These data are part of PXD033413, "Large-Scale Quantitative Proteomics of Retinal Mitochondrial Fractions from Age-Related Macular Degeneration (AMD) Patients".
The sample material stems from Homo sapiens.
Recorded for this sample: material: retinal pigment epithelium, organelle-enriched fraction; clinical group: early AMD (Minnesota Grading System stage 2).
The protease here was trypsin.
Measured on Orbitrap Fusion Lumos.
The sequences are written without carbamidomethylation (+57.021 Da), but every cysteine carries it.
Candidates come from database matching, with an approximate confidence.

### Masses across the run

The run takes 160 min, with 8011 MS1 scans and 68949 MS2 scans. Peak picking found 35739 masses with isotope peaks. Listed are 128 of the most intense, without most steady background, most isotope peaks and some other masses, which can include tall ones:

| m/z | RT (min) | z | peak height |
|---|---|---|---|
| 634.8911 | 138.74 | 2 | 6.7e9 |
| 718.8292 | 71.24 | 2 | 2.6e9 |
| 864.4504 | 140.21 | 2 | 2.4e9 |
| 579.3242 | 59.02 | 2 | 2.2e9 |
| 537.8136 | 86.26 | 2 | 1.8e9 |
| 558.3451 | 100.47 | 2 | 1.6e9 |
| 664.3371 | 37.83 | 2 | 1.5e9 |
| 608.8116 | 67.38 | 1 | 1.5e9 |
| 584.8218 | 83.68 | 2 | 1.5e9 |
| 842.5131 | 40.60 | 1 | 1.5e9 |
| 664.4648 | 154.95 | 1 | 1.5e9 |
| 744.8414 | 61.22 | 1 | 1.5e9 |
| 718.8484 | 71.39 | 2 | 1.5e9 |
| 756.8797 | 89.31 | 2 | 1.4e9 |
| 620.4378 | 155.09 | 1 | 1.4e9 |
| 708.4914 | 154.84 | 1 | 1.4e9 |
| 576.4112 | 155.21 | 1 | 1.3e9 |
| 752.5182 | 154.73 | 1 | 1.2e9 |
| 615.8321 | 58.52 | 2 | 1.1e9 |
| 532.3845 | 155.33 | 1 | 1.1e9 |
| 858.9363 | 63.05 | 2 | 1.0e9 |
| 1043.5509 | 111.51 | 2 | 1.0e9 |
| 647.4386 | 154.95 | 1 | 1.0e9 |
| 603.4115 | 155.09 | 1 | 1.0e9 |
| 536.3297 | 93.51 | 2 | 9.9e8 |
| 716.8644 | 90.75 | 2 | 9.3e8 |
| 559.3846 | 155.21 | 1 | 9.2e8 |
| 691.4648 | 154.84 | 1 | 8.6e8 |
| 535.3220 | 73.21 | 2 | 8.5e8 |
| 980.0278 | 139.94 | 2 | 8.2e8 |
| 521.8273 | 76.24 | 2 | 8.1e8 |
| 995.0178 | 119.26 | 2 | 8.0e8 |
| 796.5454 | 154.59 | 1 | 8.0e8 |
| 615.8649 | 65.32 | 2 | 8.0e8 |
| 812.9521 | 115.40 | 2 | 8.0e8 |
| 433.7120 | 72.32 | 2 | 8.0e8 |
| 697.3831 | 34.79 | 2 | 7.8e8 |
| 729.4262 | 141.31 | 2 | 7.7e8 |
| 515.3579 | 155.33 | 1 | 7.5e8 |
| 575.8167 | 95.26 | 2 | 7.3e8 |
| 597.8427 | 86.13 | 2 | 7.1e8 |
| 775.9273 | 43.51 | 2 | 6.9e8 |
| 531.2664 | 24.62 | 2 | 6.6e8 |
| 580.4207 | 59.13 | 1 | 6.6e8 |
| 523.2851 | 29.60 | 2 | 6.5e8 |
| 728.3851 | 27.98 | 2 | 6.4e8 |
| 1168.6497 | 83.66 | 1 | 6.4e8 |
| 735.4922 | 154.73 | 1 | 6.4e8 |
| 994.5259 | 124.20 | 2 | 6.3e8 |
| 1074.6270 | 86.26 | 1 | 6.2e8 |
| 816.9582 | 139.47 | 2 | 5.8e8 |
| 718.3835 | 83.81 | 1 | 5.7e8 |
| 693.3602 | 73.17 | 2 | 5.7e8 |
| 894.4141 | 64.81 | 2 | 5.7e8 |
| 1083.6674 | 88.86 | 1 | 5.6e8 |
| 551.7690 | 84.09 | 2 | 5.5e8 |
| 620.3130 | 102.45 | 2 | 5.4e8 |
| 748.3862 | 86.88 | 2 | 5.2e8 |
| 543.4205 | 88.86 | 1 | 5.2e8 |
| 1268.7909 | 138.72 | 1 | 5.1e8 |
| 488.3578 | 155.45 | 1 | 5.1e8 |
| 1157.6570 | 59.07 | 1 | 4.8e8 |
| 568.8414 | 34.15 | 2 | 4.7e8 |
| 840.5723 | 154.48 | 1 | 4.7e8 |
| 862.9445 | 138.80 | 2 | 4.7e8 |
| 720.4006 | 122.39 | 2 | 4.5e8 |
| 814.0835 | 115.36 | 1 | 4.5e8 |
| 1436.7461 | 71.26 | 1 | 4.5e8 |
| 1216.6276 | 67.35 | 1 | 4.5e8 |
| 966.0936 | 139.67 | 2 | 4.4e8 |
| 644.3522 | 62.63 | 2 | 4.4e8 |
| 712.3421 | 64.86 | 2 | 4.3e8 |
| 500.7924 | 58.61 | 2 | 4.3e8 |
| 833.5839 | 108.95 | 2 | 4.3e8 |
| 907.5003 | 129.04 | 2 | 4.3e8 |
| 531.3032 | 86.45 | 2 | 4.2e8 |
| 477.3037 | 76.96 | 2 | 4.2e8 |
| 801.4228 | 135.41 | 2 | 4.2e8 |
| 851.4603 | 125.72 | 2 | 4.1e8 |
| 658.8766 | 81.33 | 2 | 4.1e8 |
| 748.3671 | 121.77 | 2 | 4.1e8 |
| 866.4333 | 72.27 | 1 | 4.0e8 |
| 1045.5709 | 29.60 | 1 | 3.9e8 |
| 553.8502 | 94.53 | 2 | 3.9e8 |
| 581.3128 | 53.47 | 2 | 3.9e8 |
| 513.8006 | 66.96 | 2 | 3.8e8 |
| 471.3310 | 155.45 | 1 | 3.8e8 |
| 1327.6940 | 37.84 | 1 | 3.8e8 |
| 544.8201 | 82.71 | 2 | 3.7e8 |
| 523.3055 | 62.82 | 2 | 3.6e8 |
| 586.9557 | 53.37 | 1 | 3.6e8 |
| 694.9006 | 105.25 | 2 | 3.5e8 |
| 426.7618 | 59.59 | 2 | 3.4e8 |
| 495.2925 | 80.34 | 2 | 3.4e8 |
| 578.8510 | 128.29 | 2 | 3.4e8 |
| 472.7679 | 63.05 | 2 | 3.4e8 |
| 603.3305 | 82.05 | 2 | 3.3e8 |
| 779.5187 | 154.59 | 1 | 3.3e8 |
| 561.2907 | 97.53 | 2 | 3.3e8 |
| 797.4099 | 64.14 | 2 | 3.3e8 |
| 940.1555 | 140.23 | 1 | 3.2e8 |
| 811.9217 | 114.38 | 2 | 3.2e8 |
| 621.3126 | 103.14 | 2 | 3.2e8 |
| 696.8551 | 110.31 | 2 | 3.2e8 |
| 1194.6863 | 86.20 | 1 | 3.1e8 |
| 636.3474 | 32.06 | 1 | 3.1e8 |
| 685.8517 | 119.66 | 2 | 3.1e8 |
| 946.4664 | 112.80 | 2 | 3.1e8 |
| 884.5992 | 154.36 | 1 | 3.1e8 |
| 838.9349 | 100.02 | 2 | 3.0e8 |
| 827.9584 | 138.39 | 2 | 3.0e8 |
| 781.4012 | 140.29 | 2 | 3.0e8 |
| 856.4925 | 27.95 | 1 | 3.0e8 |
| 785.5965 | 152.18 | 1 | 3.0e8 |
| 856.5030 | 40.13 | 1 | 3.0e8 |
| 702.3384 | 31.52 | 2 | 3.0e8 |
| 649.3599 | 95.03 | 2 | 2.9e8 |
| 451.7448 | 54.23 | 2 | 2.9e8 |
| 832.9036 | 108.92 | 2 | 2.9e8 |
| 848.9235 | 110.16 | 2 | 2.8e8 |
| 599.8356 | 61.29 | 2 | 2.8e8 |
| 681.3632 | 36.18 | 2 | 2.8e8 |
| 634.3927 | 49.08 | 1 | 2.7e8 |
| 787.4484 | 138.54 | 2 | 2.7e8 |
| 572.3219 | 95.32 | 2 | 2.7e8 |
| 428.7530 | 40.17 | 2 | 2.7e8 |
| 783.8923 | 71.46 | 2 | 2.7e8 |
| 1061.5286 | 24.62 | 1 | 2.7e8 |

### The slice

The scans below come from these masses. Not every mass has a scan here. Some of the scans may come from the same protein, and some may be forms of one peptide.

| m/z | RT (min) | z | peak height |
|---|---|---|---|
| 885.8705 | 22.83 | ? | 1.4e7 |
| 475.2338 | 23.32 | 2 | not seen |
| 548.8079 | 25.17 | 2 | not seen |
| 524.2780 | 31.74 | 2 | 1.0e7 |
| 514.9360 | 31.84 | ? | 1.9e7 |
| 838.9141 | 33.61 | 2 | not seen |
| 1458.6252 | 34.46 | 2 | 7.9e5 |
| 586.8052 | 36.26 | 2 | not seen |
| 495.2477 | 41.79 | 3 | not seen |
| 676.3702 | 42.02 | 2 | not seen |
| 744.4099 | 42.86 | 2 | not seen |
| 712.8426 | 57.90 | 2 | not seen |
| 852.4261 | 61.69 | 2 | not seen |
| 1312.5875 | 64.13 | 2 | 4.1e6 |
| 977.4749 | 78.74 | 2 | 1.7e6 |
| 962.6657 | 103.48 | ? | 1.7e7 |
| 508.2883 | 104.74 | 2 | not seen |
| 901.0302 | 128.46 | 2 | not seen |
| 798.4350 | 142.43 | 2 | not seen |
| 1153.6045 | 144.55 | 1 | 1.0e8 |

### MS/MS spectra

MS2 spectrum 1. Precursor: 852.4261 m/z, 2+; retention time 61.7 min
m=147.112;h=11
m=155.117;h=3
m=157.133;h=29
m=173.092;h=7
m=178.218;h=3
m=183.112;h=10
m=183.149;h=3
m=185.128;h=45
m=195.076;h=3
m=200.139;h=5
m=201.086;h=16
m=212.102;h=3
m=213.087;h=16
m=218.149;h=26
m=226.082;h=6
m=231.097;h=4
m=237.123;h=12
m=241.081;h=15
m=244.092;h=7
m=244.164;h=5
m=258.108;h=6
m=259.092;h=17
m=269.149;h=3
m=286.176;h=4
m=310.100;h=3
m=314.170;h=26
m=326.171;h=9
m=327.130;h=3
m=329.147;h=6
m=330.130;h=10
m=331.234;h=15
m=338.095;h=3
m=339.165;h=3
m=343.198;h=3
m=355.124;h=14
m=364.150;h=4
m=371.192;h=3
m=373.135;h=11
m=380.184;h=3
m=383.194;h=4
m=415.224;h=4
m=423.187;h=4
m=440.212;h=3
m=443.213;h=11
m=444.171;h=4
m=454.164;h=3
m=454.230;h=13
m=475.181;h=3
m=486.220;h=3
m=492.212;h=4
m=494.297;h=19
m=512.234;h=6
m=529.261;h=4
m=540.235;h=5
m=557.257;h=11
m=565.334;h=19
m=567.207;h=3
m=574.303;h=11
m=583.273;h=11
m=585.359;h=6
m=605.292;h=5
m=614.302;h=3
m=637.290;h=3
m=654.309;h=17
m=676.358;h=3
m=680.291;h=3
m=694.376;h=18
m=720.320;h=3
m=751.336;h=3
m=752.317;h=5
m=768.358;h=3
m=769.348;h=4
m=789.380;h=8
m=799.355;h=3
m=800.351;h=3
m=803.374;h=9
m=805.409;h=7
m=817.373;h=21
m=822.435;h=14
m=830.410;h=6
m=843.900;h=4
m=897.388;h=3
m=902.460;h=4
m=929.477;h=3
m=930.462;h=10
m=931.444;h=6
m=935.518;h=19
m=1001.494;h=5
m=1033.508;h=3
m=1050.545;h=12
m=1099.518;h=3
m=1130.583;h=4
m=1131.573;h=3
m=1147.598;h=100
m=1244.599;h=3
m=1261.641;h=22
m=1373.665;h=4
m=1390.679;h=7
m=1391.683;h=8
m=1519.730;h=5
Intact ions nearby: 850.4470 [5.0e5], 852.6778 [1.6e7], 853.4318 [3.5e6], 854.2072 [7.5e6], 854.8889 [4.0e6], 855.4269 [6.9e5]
Peptide candidates:
1) LAEENPDLQEAYIAK [99%]
Marked peaks: y(1) +K (147.112); y(2) +A (218.149); y(3) +I (331.234); y(4) +Y (494.297); y(5) +A (565.334); y(6) +E (694.376); y(7) +Q (822.435); y(8) +L (935.518); y(9) +D (1050.545); y(10) +P (1147.598); y(10) 2+ (574.303); y(11) +N (1261.641); y(12) +E (1390.679); y(13) +E (1519.730); b(2) +LA (185.128); b(3) +E (314.170); b(4) +E (443.213); b(5) +N (557.257); b(6) +P (654.309); y(2)-H2O (200.139); y(7)-NH3 (805.409); y(12)-NH3 (1373.665); b(5)-NH3 (540.235); a(2) (157.133); a(3) (286.176); a(5) (529.261); internal AE-CO (173.092); internal AE (201.086); internal NP (212.102); internal PD (213.087); internal EN-H2O (226.082); internal EE-CO (231.097); internal EE-H2O (241.081); internal EN (244.092); internal QE (258.108); internal EE (259.092); internal PDL (326.171); internal NPD (327.130); internal QEA (329.147); internal AEE (330.130); internal EEN-H2O (355.124); internal EAY (364.150); internal LQE (371.192); internal EEN (373.135); internal NPDL (440.212); internal AEEN (444.171); internal PDLQ (454.230); internal DLQE (486.220); internal QEAY (492.212); internal PDLQE (583.273); y(12) M+1 (1391.683)

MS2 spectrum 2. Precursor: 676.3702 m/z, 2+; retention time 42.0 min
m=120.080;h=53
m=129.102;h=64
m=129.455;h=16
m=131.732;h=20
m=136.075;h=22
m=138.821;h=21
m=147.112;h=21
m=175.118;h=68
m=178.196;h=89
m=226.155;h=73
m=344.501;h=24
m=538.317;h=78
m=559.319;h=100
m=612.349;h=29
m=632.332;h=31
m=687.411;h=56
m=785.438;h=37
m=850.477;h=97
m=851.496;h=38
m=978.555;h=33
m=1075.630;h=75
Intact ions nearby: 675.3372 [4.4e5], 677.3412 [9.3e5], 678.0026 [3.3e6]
Peptide candidates:
1) [Acetyl]-SFPKYKPSSLR [99%]
Marked peaks: y(1) +R (175.118); y(5) (559.319); y(6) +K (687.411); y(7) +Y (850.477); y(9) +PK (1075.630); y(9) 2+ (538.317); internal PK (226.155); imm F (120.080); imm Y (136.075)

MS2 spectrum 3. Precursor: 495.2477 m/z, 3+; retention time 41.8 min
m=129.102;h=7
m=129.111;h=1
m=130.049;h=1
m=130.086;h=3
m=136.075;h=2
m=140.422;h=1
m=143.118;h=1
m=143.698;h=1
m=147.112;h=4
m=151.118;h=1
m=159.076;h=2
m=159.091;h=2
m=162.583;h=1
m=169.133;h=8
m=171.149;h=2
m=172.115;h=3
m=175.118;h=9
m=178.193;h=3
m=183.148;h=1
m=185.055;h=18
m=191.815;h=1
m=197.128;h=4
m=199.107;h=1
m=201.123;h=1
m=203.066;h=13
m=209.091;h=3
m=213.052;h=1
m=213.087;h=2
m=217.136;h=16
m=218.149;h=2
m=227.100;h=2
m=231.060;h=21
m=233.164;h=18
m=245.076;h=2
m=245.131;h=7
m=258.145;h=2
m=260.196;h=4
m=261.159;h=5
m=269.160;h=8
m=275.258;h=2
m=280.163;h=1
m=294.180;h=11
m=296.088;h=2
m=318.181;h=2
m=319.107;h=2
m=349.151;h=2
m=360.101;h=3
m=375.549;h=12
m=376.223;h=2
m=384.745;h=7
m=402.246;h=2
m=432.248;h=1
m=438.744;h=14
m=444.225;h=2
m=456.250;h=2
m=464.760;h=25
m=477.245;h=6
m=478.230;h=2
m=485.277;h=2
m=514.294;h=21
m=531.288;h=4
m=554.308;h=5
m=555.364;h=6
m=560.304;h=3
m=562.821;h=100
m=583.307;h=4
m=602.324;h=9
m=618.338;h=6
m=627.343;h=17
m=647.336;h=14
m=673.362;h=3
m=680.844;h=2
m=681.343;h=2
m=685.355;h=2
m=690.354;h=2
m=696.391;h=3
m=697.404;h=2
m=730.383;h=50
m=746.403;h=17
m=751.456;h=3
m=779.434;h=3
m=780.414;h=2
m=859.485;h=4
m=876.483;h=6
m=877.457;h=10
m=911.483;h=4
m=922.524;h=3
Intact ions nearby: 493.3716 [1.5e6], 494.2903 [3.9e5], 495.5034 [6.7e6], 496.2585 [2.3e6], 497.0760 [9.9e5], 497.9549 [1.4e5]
Peptide candidates:
1) DDEPVCGRPLGIR [99%]
Marked peaks: y(1) +R (175.118); y(5) (555.364); y(7) 2+ +GR (384.745); y(8) 2+ +C (464.760); y(9) 2+ +V (514.294); y(10) 2+ +P (562.821); y(10) 3+ (375.549); y(11) 2+ +E (627.343); b(2) +DD (231.060); b(3) +E (360.101); y(7)-NH3 (751.456); y(8)-NH3 (911.483); y(8)-NH3 2+ (456.250); y(10)-NH3 2+ (554.308); y(11)-H2O 2+ (618.338); b(2)-H2O (213.052); a(2) (203.066); internal PV-CO (169.133); internal PV (197.128); internal EP-CO (199.107); internal EP-H2O (209.091); internal EP (227.100); internal DE (245.076)
Likely interfering peptide: MLVSGAGDIK (2+), giving y(1) (147.112); b(2) (245.131); y(2) (260.196); y(4) (432.248); y(6) (560.304); y(7) (647.336); y(8) (746.403); y(9) (859.485)

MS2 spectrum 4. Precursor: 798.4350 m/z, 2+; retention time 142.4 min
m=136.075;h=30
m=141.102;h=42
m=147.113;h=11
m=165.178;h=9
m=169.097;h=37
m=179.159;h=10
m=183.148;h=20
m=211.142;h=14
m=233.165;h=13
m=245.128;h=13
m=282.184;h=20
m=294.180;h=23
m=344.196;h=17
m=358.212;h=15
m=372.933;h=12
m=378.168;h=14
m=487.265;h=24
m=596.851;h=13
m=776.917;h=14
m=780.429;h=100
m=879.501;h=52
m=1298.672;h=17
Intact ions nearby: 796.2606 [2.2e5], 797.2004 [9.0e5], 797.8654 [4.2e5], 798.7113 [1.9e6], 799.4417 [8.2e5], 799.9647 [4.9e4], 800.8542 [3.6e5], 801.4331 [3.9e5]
Peptide candidates:
1) APIFMRVPFLEFK selected as M+1 [90%]
Marked peaks: y(1) +K (147.113); y(2) +F (294.180); y(6) (780.429); y(7) +V (879.501); b(2) +AP (169.097); b(3) +I (282.184); a(2) (141.102); internal PI-CO (183.148); internal PI (211.142); internal PF (245.128); internal VPF (344.196); internal PIF (358.212)

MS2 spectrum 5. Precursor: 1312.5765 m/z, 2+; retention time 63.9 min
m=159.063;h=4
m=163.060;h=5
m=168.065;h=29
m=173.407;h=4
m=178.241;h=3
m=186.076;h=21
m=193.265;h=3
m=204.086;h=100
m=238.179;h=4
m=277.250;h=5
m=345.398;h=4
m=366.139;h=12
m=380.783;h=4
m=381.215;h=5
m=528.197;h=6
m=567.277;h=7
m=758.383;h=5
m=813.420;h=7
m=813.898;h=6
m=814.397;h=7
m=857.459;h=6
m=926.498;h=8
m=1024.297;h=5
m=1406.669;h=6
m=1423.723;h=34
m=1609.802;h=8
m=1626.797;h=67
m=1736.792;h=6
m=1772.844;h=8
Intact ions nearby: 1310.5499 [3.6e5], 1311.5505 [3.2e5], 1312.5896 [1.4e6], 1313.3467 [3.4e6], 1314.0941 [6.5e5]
Peptide candidates:
1) AGPN[Glycan:HexNAc2Hex4Fuc1]GTLFVADAYK [90%]
Marked peaks: y(3) +AYK (381.215); y(5) +AD (567.277); y(7) +FV (813.420); y(8) +L (926.498); b(8) (758.383); b(9) +V (857.459); oxonium HexNAc-2H2O (168.065); oxonium HexNAc-H2O (186.076); oxonium HexNAc (204.086); oxonium HexHexNAc (366.139); oxonium Hex2HexNAc (528.197); Y1 2+ (813.898); Y0 (1423.723); Y1 (1626.797); Y1+Fuc (1772.844); Y1 2+ M+1 (814.397)

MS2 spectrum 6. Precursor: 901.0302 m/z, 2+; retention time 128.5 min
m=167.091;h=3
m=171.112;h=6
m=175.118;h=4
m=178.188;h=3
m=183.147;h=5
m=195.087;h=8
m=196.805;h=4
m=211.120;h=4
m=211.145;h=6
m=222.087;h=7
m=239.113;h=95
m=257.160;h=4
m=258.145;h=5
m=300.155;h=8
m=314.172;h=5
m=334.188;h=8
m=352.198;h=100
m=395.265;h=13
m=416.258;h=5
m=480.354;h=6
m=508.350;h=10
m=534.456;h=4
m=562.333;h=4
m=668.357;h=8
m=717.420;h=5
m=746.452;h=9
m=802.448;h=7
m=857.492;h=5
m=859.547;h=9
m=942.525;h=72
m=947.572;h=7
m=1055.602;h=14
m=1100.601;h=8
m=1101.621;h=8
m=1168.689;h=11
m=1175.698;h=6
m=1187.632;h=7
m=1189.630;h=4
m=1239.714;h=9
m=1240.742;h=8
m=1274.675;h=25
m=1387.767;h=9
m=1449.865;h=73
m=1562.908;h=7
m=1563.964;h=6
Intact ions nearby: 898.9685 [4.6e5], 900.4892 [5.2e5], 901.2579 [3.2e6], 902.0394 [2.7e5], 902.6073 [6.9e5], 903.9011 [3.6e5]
Peptide candidates:
1) THLPLALLPQTLLDQK [90%]
Marked peaks: y(6) (717.420); y(8) +PQ (942.525); y(9) +L (1055.602); y(10) +L (1168.689); y(11) +A (1239.714); y(13) +PL (1449.865); b(2) +TH (239.113); b(3) +L (352.198); b(5) +PL (562.333); b(7) +AL (746.452); b(8) +L (859.547); y(2)-H2O (257.160); y(2)-NH3 (258.145); b(3)-H2O (334.188); a(2) (211.120); internal LP-CO (183.147); internal LP (211.145); internal LPLA (395.265); internal PLALL (508.350); internal PQTLLD (668.357)

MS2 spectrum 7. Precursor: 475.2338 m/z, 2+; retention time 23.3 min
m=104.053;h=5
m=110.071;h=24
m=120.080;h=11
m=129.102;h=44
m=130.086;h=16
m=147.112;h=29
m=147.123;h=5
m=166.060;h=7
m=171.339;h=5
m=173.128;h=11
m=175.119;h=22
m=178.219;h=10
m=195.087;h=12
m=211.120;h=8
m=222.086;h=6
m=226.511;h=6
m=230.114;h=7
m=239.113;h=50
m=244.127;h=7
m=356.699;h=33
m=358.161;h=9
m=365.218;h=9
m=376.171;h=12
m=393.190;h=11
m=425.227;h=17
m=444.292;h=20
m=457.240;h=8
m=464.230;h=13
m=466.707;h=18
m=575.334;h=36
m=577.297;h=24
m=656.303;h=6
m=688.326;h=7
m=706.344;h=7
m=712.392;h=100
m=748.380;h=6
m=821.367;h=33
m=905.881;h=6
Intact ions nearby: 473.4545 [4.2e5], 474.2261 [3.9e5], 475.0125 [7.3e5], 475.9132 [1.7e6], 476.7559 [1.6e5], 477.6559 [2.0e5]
Peptide candidates:
1) KDEPDAFK [99%]
Marked peaks: y(1) +K (147.112); y(3) +AF (365.218); y(5) +PD (577.297); y(6) +E (706.344); y(7) +D (821.367); b(2) +KD (244.127); y(1)-H2O (129.102); y(1)-NH3 (130.086); y(6)-H2O (688.326); imm F (120.080)
Likely interfering peptide: THHMGVIR (2+), giving y(1) (175.119); b(2) (239.113); b(3) (376.171); y(4) (444.292); y(5) (575.334); y(6) (712.392)

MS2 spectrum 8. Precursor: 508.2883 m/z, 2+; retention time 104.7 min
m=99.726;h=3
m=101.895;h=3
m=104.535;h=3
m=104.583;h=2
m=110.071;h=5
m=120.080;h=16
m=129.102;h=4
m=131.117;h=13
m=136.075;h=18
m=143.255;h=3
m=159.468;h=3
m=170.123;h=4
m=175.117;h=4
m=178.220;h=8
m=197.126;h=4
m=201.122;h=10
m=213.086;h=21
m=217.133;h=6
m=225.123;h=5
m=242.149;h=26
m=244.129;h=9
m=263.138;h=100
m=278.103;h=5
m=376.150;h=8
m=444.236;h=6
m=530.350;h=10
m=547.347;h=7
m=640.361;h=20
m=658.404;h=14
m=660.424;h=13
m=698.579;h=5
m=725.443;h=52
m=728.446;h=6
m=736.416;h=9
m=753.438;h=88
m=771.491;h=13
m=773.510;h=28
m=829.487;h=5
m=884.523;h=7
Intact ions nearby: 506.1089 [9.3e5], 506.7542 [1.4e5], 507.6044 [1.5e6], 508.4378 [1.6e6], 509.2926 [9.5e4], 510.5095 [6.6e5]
Peptide candidates:
1) WTRPVLPF [99%]
Marked peaks: y(2) +PF (263.138); y(6) (728.446); y(7) +T (829.487); b(3) +WTR (444.236); b(5) +PV (640.361); b(6) +L (753.438); b(6)-NH3 (736.416); a(6) (725.443); internal PV (197.126); imm F (120.080)

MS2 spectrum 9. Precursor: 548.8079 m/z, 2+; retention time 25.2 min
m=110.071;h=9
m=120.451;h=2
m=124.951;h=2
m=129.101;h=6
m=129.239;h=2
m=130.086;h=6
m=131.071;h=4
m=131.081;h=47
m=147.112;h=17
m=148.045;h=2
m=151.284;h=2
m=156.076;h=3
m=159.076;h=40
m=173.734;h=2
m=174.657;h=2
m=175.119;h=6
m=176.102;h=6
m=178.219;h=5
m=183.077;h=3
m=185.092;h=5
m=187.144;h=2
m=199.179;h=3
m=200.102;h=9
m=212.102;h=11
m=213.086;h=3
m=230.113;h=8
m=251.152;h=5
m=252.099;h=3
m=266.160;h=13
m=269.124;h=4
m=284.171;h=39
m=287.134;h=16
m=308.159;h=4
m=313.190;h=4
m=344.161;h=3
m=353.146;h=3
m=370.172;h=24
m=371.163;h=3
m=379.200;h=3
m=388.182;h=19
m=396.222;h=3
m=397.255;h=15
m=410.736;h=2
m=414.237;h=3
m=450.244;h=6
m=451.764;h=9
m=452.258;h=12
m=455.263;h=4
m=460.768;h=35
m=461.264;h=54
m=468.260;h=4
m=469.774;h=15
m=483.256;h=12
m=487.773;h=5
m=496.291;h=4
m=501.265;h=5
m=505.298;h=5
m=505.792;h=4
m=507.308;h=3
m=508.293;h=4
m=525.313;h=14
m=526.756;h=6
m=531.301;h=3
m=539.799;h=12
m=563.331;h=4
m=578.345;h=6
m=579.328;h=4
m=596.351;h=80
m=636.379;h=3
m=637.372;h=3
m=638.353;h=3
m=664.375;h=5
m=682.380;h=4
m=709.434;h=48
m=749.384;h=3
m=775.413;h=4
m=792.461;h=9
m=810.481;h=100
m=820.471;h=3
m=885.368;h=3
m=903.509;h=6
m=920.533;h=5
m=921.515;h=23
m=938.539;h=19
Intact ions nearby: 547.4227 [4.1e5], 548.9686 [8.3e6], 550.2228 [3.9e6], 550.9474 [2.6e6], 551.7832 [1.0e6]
Peptide candidates:
1) SAQTIAQLHK [99%]
Marked peaks: y(1) +K (147.112); y(2) +H (284.171); y(3) +L (397.255); y(4) +Q (525.313); y(5) +A (596.351); y(6) +I (709.434); y(7) +T (810.481); y(8) +Q (938.539); y(8) 2+ (469.774); b(2) +SA (159.076); b(3) +Q (287.134); b(4) +T (388.182); b(5) +I (501.265); y(1)-H2O (129.101); y(1)-NH3 (130.086); y(2)-H2O (266.160); y(5)-NH3 (579.328); y(8)-H2O (920.533); y(8)-NH3 (921.515); y(8)-H2O 2+ (460.768); y(8)-NH3 2+ (461.264); y(9)-H2O 2+ (496.291); b(3)-H2O (269.124); b(4)-H2O (370.172); b(5)-H2O (483.256); a(2) (131.081); p-H2O 2+ (539.799); internal AQ (200.102); internal QT-H2O (212.102); internal QT (230.113); internal LH (251.152); internal AQTI (414.237); internal AQLH (450.244); imm H (110.071)

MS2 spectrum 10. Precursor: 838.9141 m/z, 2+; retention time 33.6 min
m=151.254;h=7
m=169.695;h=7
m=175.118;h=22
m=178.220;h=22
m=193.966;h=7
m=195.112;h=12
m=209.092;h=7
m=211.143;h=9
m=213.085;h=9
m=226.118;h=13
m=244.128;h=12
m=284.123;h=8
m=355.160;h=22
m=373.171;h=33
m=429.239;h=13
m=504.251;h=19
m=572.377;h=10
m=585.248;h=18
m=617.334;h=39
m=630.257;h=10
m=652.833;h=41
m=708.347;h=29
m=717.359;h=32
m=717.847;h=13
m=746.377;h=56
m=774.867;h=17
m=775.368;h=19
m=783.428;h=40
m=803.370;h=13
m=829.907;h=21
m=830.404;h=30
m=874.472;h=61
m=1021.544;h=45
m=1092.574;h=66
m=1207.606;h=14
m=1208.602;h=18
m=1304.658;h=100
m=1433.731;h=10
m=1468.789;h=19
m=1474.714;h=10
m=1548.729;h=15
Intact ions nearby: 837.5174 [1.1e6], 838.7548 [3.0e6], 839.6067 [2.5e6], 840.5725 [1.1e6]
Relative to scan 7, the neutral mass is about 727.36 Da heavier. The peaks in common include that scan's b(2). Moved by the same mass: scan 7's y(1) to 874.472 (y(8) here), y(3) to 1092.574 (y(10) here), y(5) to 1304.658 (y(12) here), y(7) to 1548.729 (y(14) here).
Peptide candidates:
1) KDEPDAFKELGTGNR [99%]
Marked peaks: y(1) +R (175.118); y(5) (504.251); y(6) +L (617.334); y(7) +E (746.377); y(8) +K (874.472); y(9) +F (1021.544); y(10) +A (1092.574); y(11) +D (1207.606); y(12) +P (1304.658); y(12) 2+ (652.833); y(13) 2+ +E (717.359); y(14) +D (1548.729); y(14) 2+ (774.867); b(2) +KD (244.128); b(3) +E (373.171); b(5) +PD (585.248); y(13)-H2O 2+ (708.347); b(2)-H2O (226.118); b(3)-H2O (355.160); p-H2O 2+ (829.907); p-NH3 2+ (830.404); internal PD (213.085); internal PDA (284.123); y(14) 2+ M+1 (775.368); y(11) M+1 (1208.602)

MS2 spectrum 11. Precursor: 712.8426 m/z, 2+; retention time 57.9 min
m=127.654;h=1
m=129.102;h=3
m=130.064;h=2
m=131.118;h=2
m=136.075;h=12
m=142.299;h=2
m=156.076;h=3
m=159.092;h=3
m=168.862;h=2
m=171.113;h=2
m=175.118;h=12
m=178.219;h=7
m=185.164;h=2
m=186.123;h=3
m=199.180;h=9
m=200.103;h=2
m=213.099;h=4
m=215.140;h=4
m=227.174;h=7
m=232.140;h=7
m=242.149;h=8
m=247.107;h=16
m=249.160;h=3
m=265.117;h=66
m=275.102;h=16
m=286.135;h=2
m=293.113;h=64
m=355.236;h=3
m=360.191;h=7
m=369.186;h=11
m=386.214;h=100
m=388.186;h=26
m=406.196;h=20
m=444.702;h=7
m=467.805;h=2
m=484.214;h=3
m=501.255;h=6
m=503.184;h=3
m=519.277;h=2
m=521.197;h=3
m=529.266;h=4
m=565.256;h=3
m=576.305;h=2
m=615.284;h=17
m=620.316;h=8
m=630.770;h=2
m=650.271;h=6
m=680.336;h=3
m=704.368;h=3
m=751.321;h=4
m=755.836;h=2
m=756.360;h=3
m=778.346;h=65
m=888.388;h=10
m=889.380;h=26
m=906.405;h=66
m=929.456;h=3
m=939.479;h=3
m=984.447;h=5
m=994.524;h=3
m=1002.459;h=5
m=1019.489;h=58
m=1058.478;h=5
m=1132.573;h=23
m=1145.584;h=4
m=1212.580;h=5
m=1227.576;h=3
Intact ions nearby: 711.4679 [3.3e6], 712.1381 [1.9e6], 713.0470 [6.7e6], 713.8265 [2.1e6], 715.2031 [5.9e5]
Peptide candidates:
1) EYLLQYNDPNR [99%]
Marked peaks: y(1) +R (175.118); y(3) +PN (386.214); y(5) +ND (615.284); y(6) +Y (778.346); y(7) +Q (906.405); y(8) +L (1019.489); y(9) +L (1132.573); b(2) +EY (293.113); b(3) +L (406.196); b(4) +L (519.277); y(3)-NH3 (369.186); y(4)-NH3 (484.214); y(7)-H2O (888.388); y(7)-NH3 (889.380); y(7)-H2O 2+ (444.702); y(8)-NH3 (1002.459); b(2)-H2O (275.102); b(3)-H2O (388.186); a(2) (265.117); internal LL-CO (199.180); internal LL (227.174); internal LQ (242.149); internal LLQ (355.236); internal QYND (521.197); imm Y (136.075)

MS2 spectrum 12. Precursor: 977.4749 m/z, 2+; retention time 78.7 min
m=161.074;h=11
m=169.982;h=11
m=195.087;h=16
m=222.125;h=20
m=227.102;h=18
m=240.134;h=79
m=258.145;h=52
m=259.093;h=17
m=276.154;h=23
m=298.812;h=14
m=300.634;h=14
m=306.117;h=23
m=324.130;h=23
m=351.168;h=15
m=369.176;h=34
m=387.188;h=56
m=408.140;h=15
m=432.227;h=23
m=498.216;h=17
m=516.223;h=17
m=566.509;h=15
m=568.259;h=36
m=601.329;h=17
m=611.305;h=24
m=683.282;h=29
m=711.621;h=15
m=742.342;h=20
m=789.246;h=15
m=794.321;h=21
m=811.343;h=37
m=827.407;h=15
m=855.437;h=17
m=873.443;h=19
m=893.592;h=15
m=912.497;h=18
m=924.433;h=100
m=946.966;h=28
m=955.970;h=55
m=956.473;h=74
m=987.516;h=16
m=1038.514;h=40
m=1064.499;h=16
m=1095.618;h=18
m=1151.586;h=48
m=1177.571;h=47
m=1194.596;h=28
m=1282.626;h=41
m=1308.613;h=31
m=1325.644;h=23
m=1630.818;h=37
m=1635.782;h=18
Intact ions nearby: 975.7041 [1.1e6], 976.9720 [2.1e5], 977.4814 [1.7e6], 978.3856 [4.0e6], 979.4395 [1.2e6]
Peptide candidates:
1) EKEELMLRLQ[Deamidated]DYEEK [90%]
Marked peaks: y(2) +EK (276.154); y(4) +YE (568.259); y(5) +D (683.282); y(9) (1194.596); y(10) +M (1325.644); b(2) +EK (258.145); b(3) +E (387.188); b(4) +E (516.223); b(7) +LML (873.443); y(6)-H2O (794.321); y(8)-NH3 (1064.499); y(9)-NH3 (1177.571); y(10)-NH3 (1308.613); b(2)-H2O (240.134); b(3)-H2O (369.176); b(4)-H2O (498.216); b(5)-H2O (611.305); b(6)-H2O (742.342); b(7)-H2O (855.437); internal EE (259.093); internal Q[Deamidated]DY (408.140)

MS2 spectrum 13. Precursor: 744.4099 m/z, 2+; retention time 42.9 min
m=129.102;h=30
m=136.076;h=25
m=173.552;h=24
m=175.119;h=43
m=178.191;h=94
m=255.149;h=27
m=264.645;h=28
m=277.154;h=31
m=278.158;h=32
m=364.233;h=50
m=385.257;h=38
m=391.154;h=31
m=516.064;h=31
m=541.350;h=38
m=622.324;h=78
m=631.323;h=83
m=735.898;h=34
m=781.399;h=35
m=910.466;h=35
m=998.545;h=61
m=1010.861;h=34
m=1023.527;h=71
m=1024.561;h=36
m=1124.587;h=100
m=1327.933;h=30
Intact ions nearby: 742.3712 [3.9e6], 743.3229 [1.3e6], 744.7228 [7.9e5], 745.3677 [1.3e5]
Peptide candidates:
1) LLHTLEGHAMPIR [99%]
Marked peaks: y(1) +R (175.119); y(3) +PI (385.257); y(7) (781.399); y(8) +E (910.466); y(9) +L (1023.527); y(10) +T (1124.587); y(11) 2+ +H (631.323); b(3) +LLH (364.233); y(11)-H2O 2+ (622.324); p-NH3 2+ (735.898)

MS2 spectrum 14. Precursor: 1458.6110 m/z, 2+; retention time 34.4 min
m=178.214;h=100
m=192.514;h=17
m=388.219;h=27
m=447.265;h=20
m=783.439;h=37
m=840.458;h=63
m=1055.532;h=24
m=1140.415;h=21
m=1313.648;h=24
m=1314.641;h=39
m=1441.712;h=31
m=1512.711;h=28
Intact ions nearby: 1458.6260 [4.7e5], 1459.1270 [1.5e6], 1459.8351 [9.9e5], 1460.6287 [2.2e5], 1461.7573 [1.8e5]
Peptide candidates:
1) YGSDDECSSASASSAGAGSNSGAGPGGALGSPK [60%]
2) another sequence or form [40%]
Marked peaks: y(4) (388.219); y(9) (783.439); y(10) +G (840.458); y(13) +SGA (1055.532); y(16) +GSN (1313.648); y(18) +GA (1441.712)

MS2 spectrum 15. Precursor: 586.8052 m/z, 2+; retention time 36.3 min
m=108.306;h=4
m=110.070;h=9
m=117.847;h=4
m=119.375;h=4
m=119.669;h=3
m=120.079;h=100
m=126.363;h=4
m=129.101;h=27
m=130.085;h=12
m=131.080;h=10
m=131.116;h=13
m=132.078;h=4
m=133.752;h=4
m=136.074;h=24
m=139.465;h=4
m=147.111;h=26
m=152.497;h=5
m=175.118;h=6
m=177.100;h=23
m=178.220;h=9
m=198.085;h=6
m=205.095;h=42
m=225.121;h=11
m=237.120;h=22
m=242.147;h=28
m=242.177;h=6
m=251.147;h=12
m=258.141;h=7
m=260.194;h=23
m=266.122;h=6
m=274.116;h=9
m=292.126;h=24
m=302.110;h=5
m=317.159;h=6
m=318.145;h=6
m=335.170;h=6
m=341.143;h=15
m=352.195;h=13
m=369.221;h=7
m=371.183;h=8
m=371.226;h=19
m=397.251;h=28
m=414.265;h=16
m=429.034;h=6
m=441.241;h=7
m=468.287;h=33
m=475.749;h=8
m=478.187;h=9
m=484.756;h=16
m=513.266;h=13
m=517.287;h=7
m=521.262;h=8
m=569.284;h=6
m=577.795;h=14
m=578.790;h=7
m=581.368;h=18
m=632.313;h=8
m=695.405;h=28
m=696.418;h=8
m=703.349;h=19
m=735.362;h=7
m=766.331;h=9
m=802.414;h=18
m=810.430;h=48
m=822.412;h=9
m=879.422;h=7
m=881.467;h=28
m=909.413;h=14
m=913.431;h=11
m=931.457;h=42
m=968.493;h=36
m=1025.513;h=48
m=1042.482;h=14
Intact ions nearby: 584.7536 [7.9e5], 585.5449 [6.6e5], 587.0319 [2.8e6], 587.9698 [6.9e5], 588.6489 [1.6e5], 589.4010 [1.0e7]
Peptide candidates:
1) FGSADNIAHLK [99%]
Marked peaks: y(1) +K (147.111); y(2) +L (260.194); y(3) +H (397.251); y(4) +A (468.287); y(5) +I (581.368); y(6) +N (695.405); y(7) +D (810.430); y(8) +A (881.467); y(8) 2+ (441.241); y(9) 2+ +S (484.756); y(10) 2+ +G (513.266); b(2) +FG (205.095); b(3) +S (292.126); b(5) +AD (478.187); y(1)-H2O (129.101); y(1)-NH3 (130.085); y(9)-H2O 2+ (475.749); b(3)-H2O (274.116); a(2) (177.100); p-H2O 2+ (577.795); internal HL (251.147); imm H (110.070); imm F (120.079)

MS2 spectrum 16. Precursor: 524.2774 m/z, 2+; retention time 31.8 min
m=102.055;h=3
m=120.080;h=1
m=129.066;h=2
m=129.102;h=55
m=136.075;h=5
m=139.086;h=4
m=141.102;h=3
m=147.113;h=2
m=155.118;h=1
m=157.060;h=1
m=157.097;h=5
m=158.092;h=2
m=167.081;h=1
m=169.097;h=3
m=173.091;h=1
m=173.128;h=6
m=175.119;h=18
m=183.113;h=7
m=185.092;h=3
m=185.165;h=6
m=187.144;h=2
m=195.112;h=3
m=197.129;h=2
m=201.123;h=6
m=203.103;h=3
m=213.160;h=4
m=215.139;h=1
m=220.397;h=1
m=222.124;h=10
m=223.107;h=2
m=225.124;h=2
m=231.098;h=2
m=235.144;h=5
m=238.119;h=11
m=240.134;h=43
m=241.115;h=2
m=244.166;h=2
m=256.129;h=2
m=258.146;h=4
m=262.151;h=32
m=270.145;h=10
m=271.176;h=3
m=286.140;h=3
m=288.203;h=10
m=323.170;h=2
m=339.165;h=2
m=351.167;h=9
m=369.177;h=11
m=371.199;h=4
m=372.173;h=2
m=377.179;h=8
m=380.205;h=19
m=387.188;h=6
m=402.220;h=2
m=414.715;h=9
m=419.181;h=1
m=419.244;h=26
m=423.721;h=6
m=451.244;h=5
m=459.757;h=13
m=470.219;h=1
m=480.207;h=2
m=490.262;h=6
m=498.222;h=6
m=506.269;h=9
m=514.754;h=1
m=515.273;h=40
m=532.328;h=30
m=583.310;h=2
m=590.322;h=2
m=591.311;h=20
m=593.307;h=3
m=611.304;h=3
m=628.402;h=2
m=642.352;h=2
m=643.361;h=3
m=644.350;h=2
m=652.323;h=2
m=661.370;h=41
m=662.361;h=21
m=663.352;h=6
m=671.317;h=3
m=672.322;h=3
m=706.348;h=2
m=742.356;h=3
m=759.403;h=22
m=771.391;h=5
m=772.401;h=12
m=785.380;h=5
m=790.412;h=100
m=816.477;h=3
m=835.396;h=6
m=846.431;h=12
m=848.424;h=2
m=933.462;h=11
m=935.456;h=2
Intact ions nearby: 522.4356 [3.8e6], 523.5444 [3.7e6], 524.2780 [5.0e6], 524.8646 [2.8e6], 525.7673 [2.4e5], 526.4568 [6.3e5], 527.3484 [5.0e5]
Against scan 12, the neutral mass is about 906.40 Da lighter. Recurring here: scan 12's b(2) and b(3). Moved by the same mass: that scan's y(9) to 288.203 (y(2) here), y(10) to 419.244 (y(3) here).
Peptide candidates:
1) EKEELMLR [99%]
Marked peaks: y(1) +R (175.119); y(2) +L (288.203); y(3) +M (419.244); y(4) +L (532.328); y(5) +E (661.370); y(6) +E (790.412); y(7) 2+ +K (459.757); b(2) +EK (258.146); b(3) +E (387.188); y(1)-NH3 (158.092); y(2)-NH3 (271.176); y(3)-NH3 (402.220); y(5)-H2O (643.361); y(5)-NH3 (644.350); y(6)-H2O (772.401); y(7)-NH3 2+ (451.244); b(2)-H2O (240.134); b(2)-NH3 (241.115); b(3)-H2O (369.177); b(4)-H2O (498.222); b(5)-H2O (611.304); a(1) (102.055); p-H2O 2+ (515.273)

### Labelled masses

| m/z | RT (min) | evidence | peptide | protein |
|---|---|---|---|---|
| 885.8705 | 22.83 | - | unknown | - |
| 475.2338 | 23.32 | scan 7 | KDEPDAFK | P4HA1 |
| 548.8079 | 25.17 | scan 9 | SAQTIAQLHK | TMCC2 |
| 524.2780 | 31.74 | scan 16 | EKEELMLR | EZR |
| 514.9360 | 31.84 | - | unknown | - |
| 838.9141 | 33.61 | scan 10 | KDEPDAFKELGTGNR | P4HA1 |
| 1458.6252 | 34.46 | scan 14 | YGSDDECSSASASSAGAGSNSGAGPGGALGSPK (uncertain) | TMCC2, if the peptide is right |
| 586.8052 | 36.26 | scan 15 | FGSADNIAHLK | TMCC2 (or a close relative) |
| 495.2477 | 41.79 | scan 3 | DDEPVCGRPLGIR | APMAP |
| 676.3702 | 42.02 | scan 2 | [Acetyl]-SFPKYKPSSLR | NDUFB4 |
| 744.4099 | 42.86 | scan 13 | LLHTLEGHAMPIR | SKIC8 |
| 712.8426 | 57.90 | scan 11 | EYLLQYNDPNR | NDUFB4 |
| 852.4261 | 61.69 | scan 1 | LAEENPDLQEAYIAK | GDAP1 |
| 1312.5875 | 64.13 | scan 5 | AGPN[Glycan:HexNAc2Hex4Fuc1]GTLFVADAYK | APMAP |
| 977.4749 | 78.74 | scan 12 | EKEELMLRLQ[Deamidated]DYEEK | EZR |
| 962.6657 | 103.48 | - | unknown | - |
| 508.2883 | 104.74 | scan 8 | WTRPVLPF | CYP27A1 |
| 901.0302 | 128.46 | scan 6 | THLPLALLPQTLLDQK | SULT1A1 (or a close relative) |
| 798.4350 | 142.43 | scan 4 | APIFMRVPFLEFK selected as M+1 | SULT1A1 (or a close relative) |
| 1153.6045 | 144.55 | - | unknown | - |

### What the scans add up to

- Scans 2 and 11: 2 peptides of NADH dehydrogenase [ubiquinone] 1 beta subcomplex subunit 4 (NDUFB4, O95168). These scans cover residues 2-12 and 46-56 of its 129 residues.
- Scans 3 and 5: 2 peptides of Adipocyte plasma membrane-associated protein (APMAP, Q9HDC9). These scans cover residues 144-170 of its 416 residues.
- Scans 4 and 6: 2 peptides of Sulfotransferase 1A1 (SULT1A1, P50225). These scans cover residues 73-85 and 107-122 of its 295 residues. Each could also come from a close relative.
- Scans 7 and 10: 2 peptides of Prolyl 4-hydroxylase subunit alpha-1 (P4HA1, P13674). These scans cover residues 435-449 of its 534 residues.
- Scans 9 and 15: 2 peptides of Transmembrane and coiled-coil domains protein 2 (TMCC2, O75069). These scans cover residues 343-352 and 436-446 of its 709 residues. 1 of the peptides could also come from a close relative. Scan 14 may belong here too.
- Scans 12 and 16: 2 peptides of Ezrin (EZR, P15311). These scans cover residues 343-357 of its 586 residues.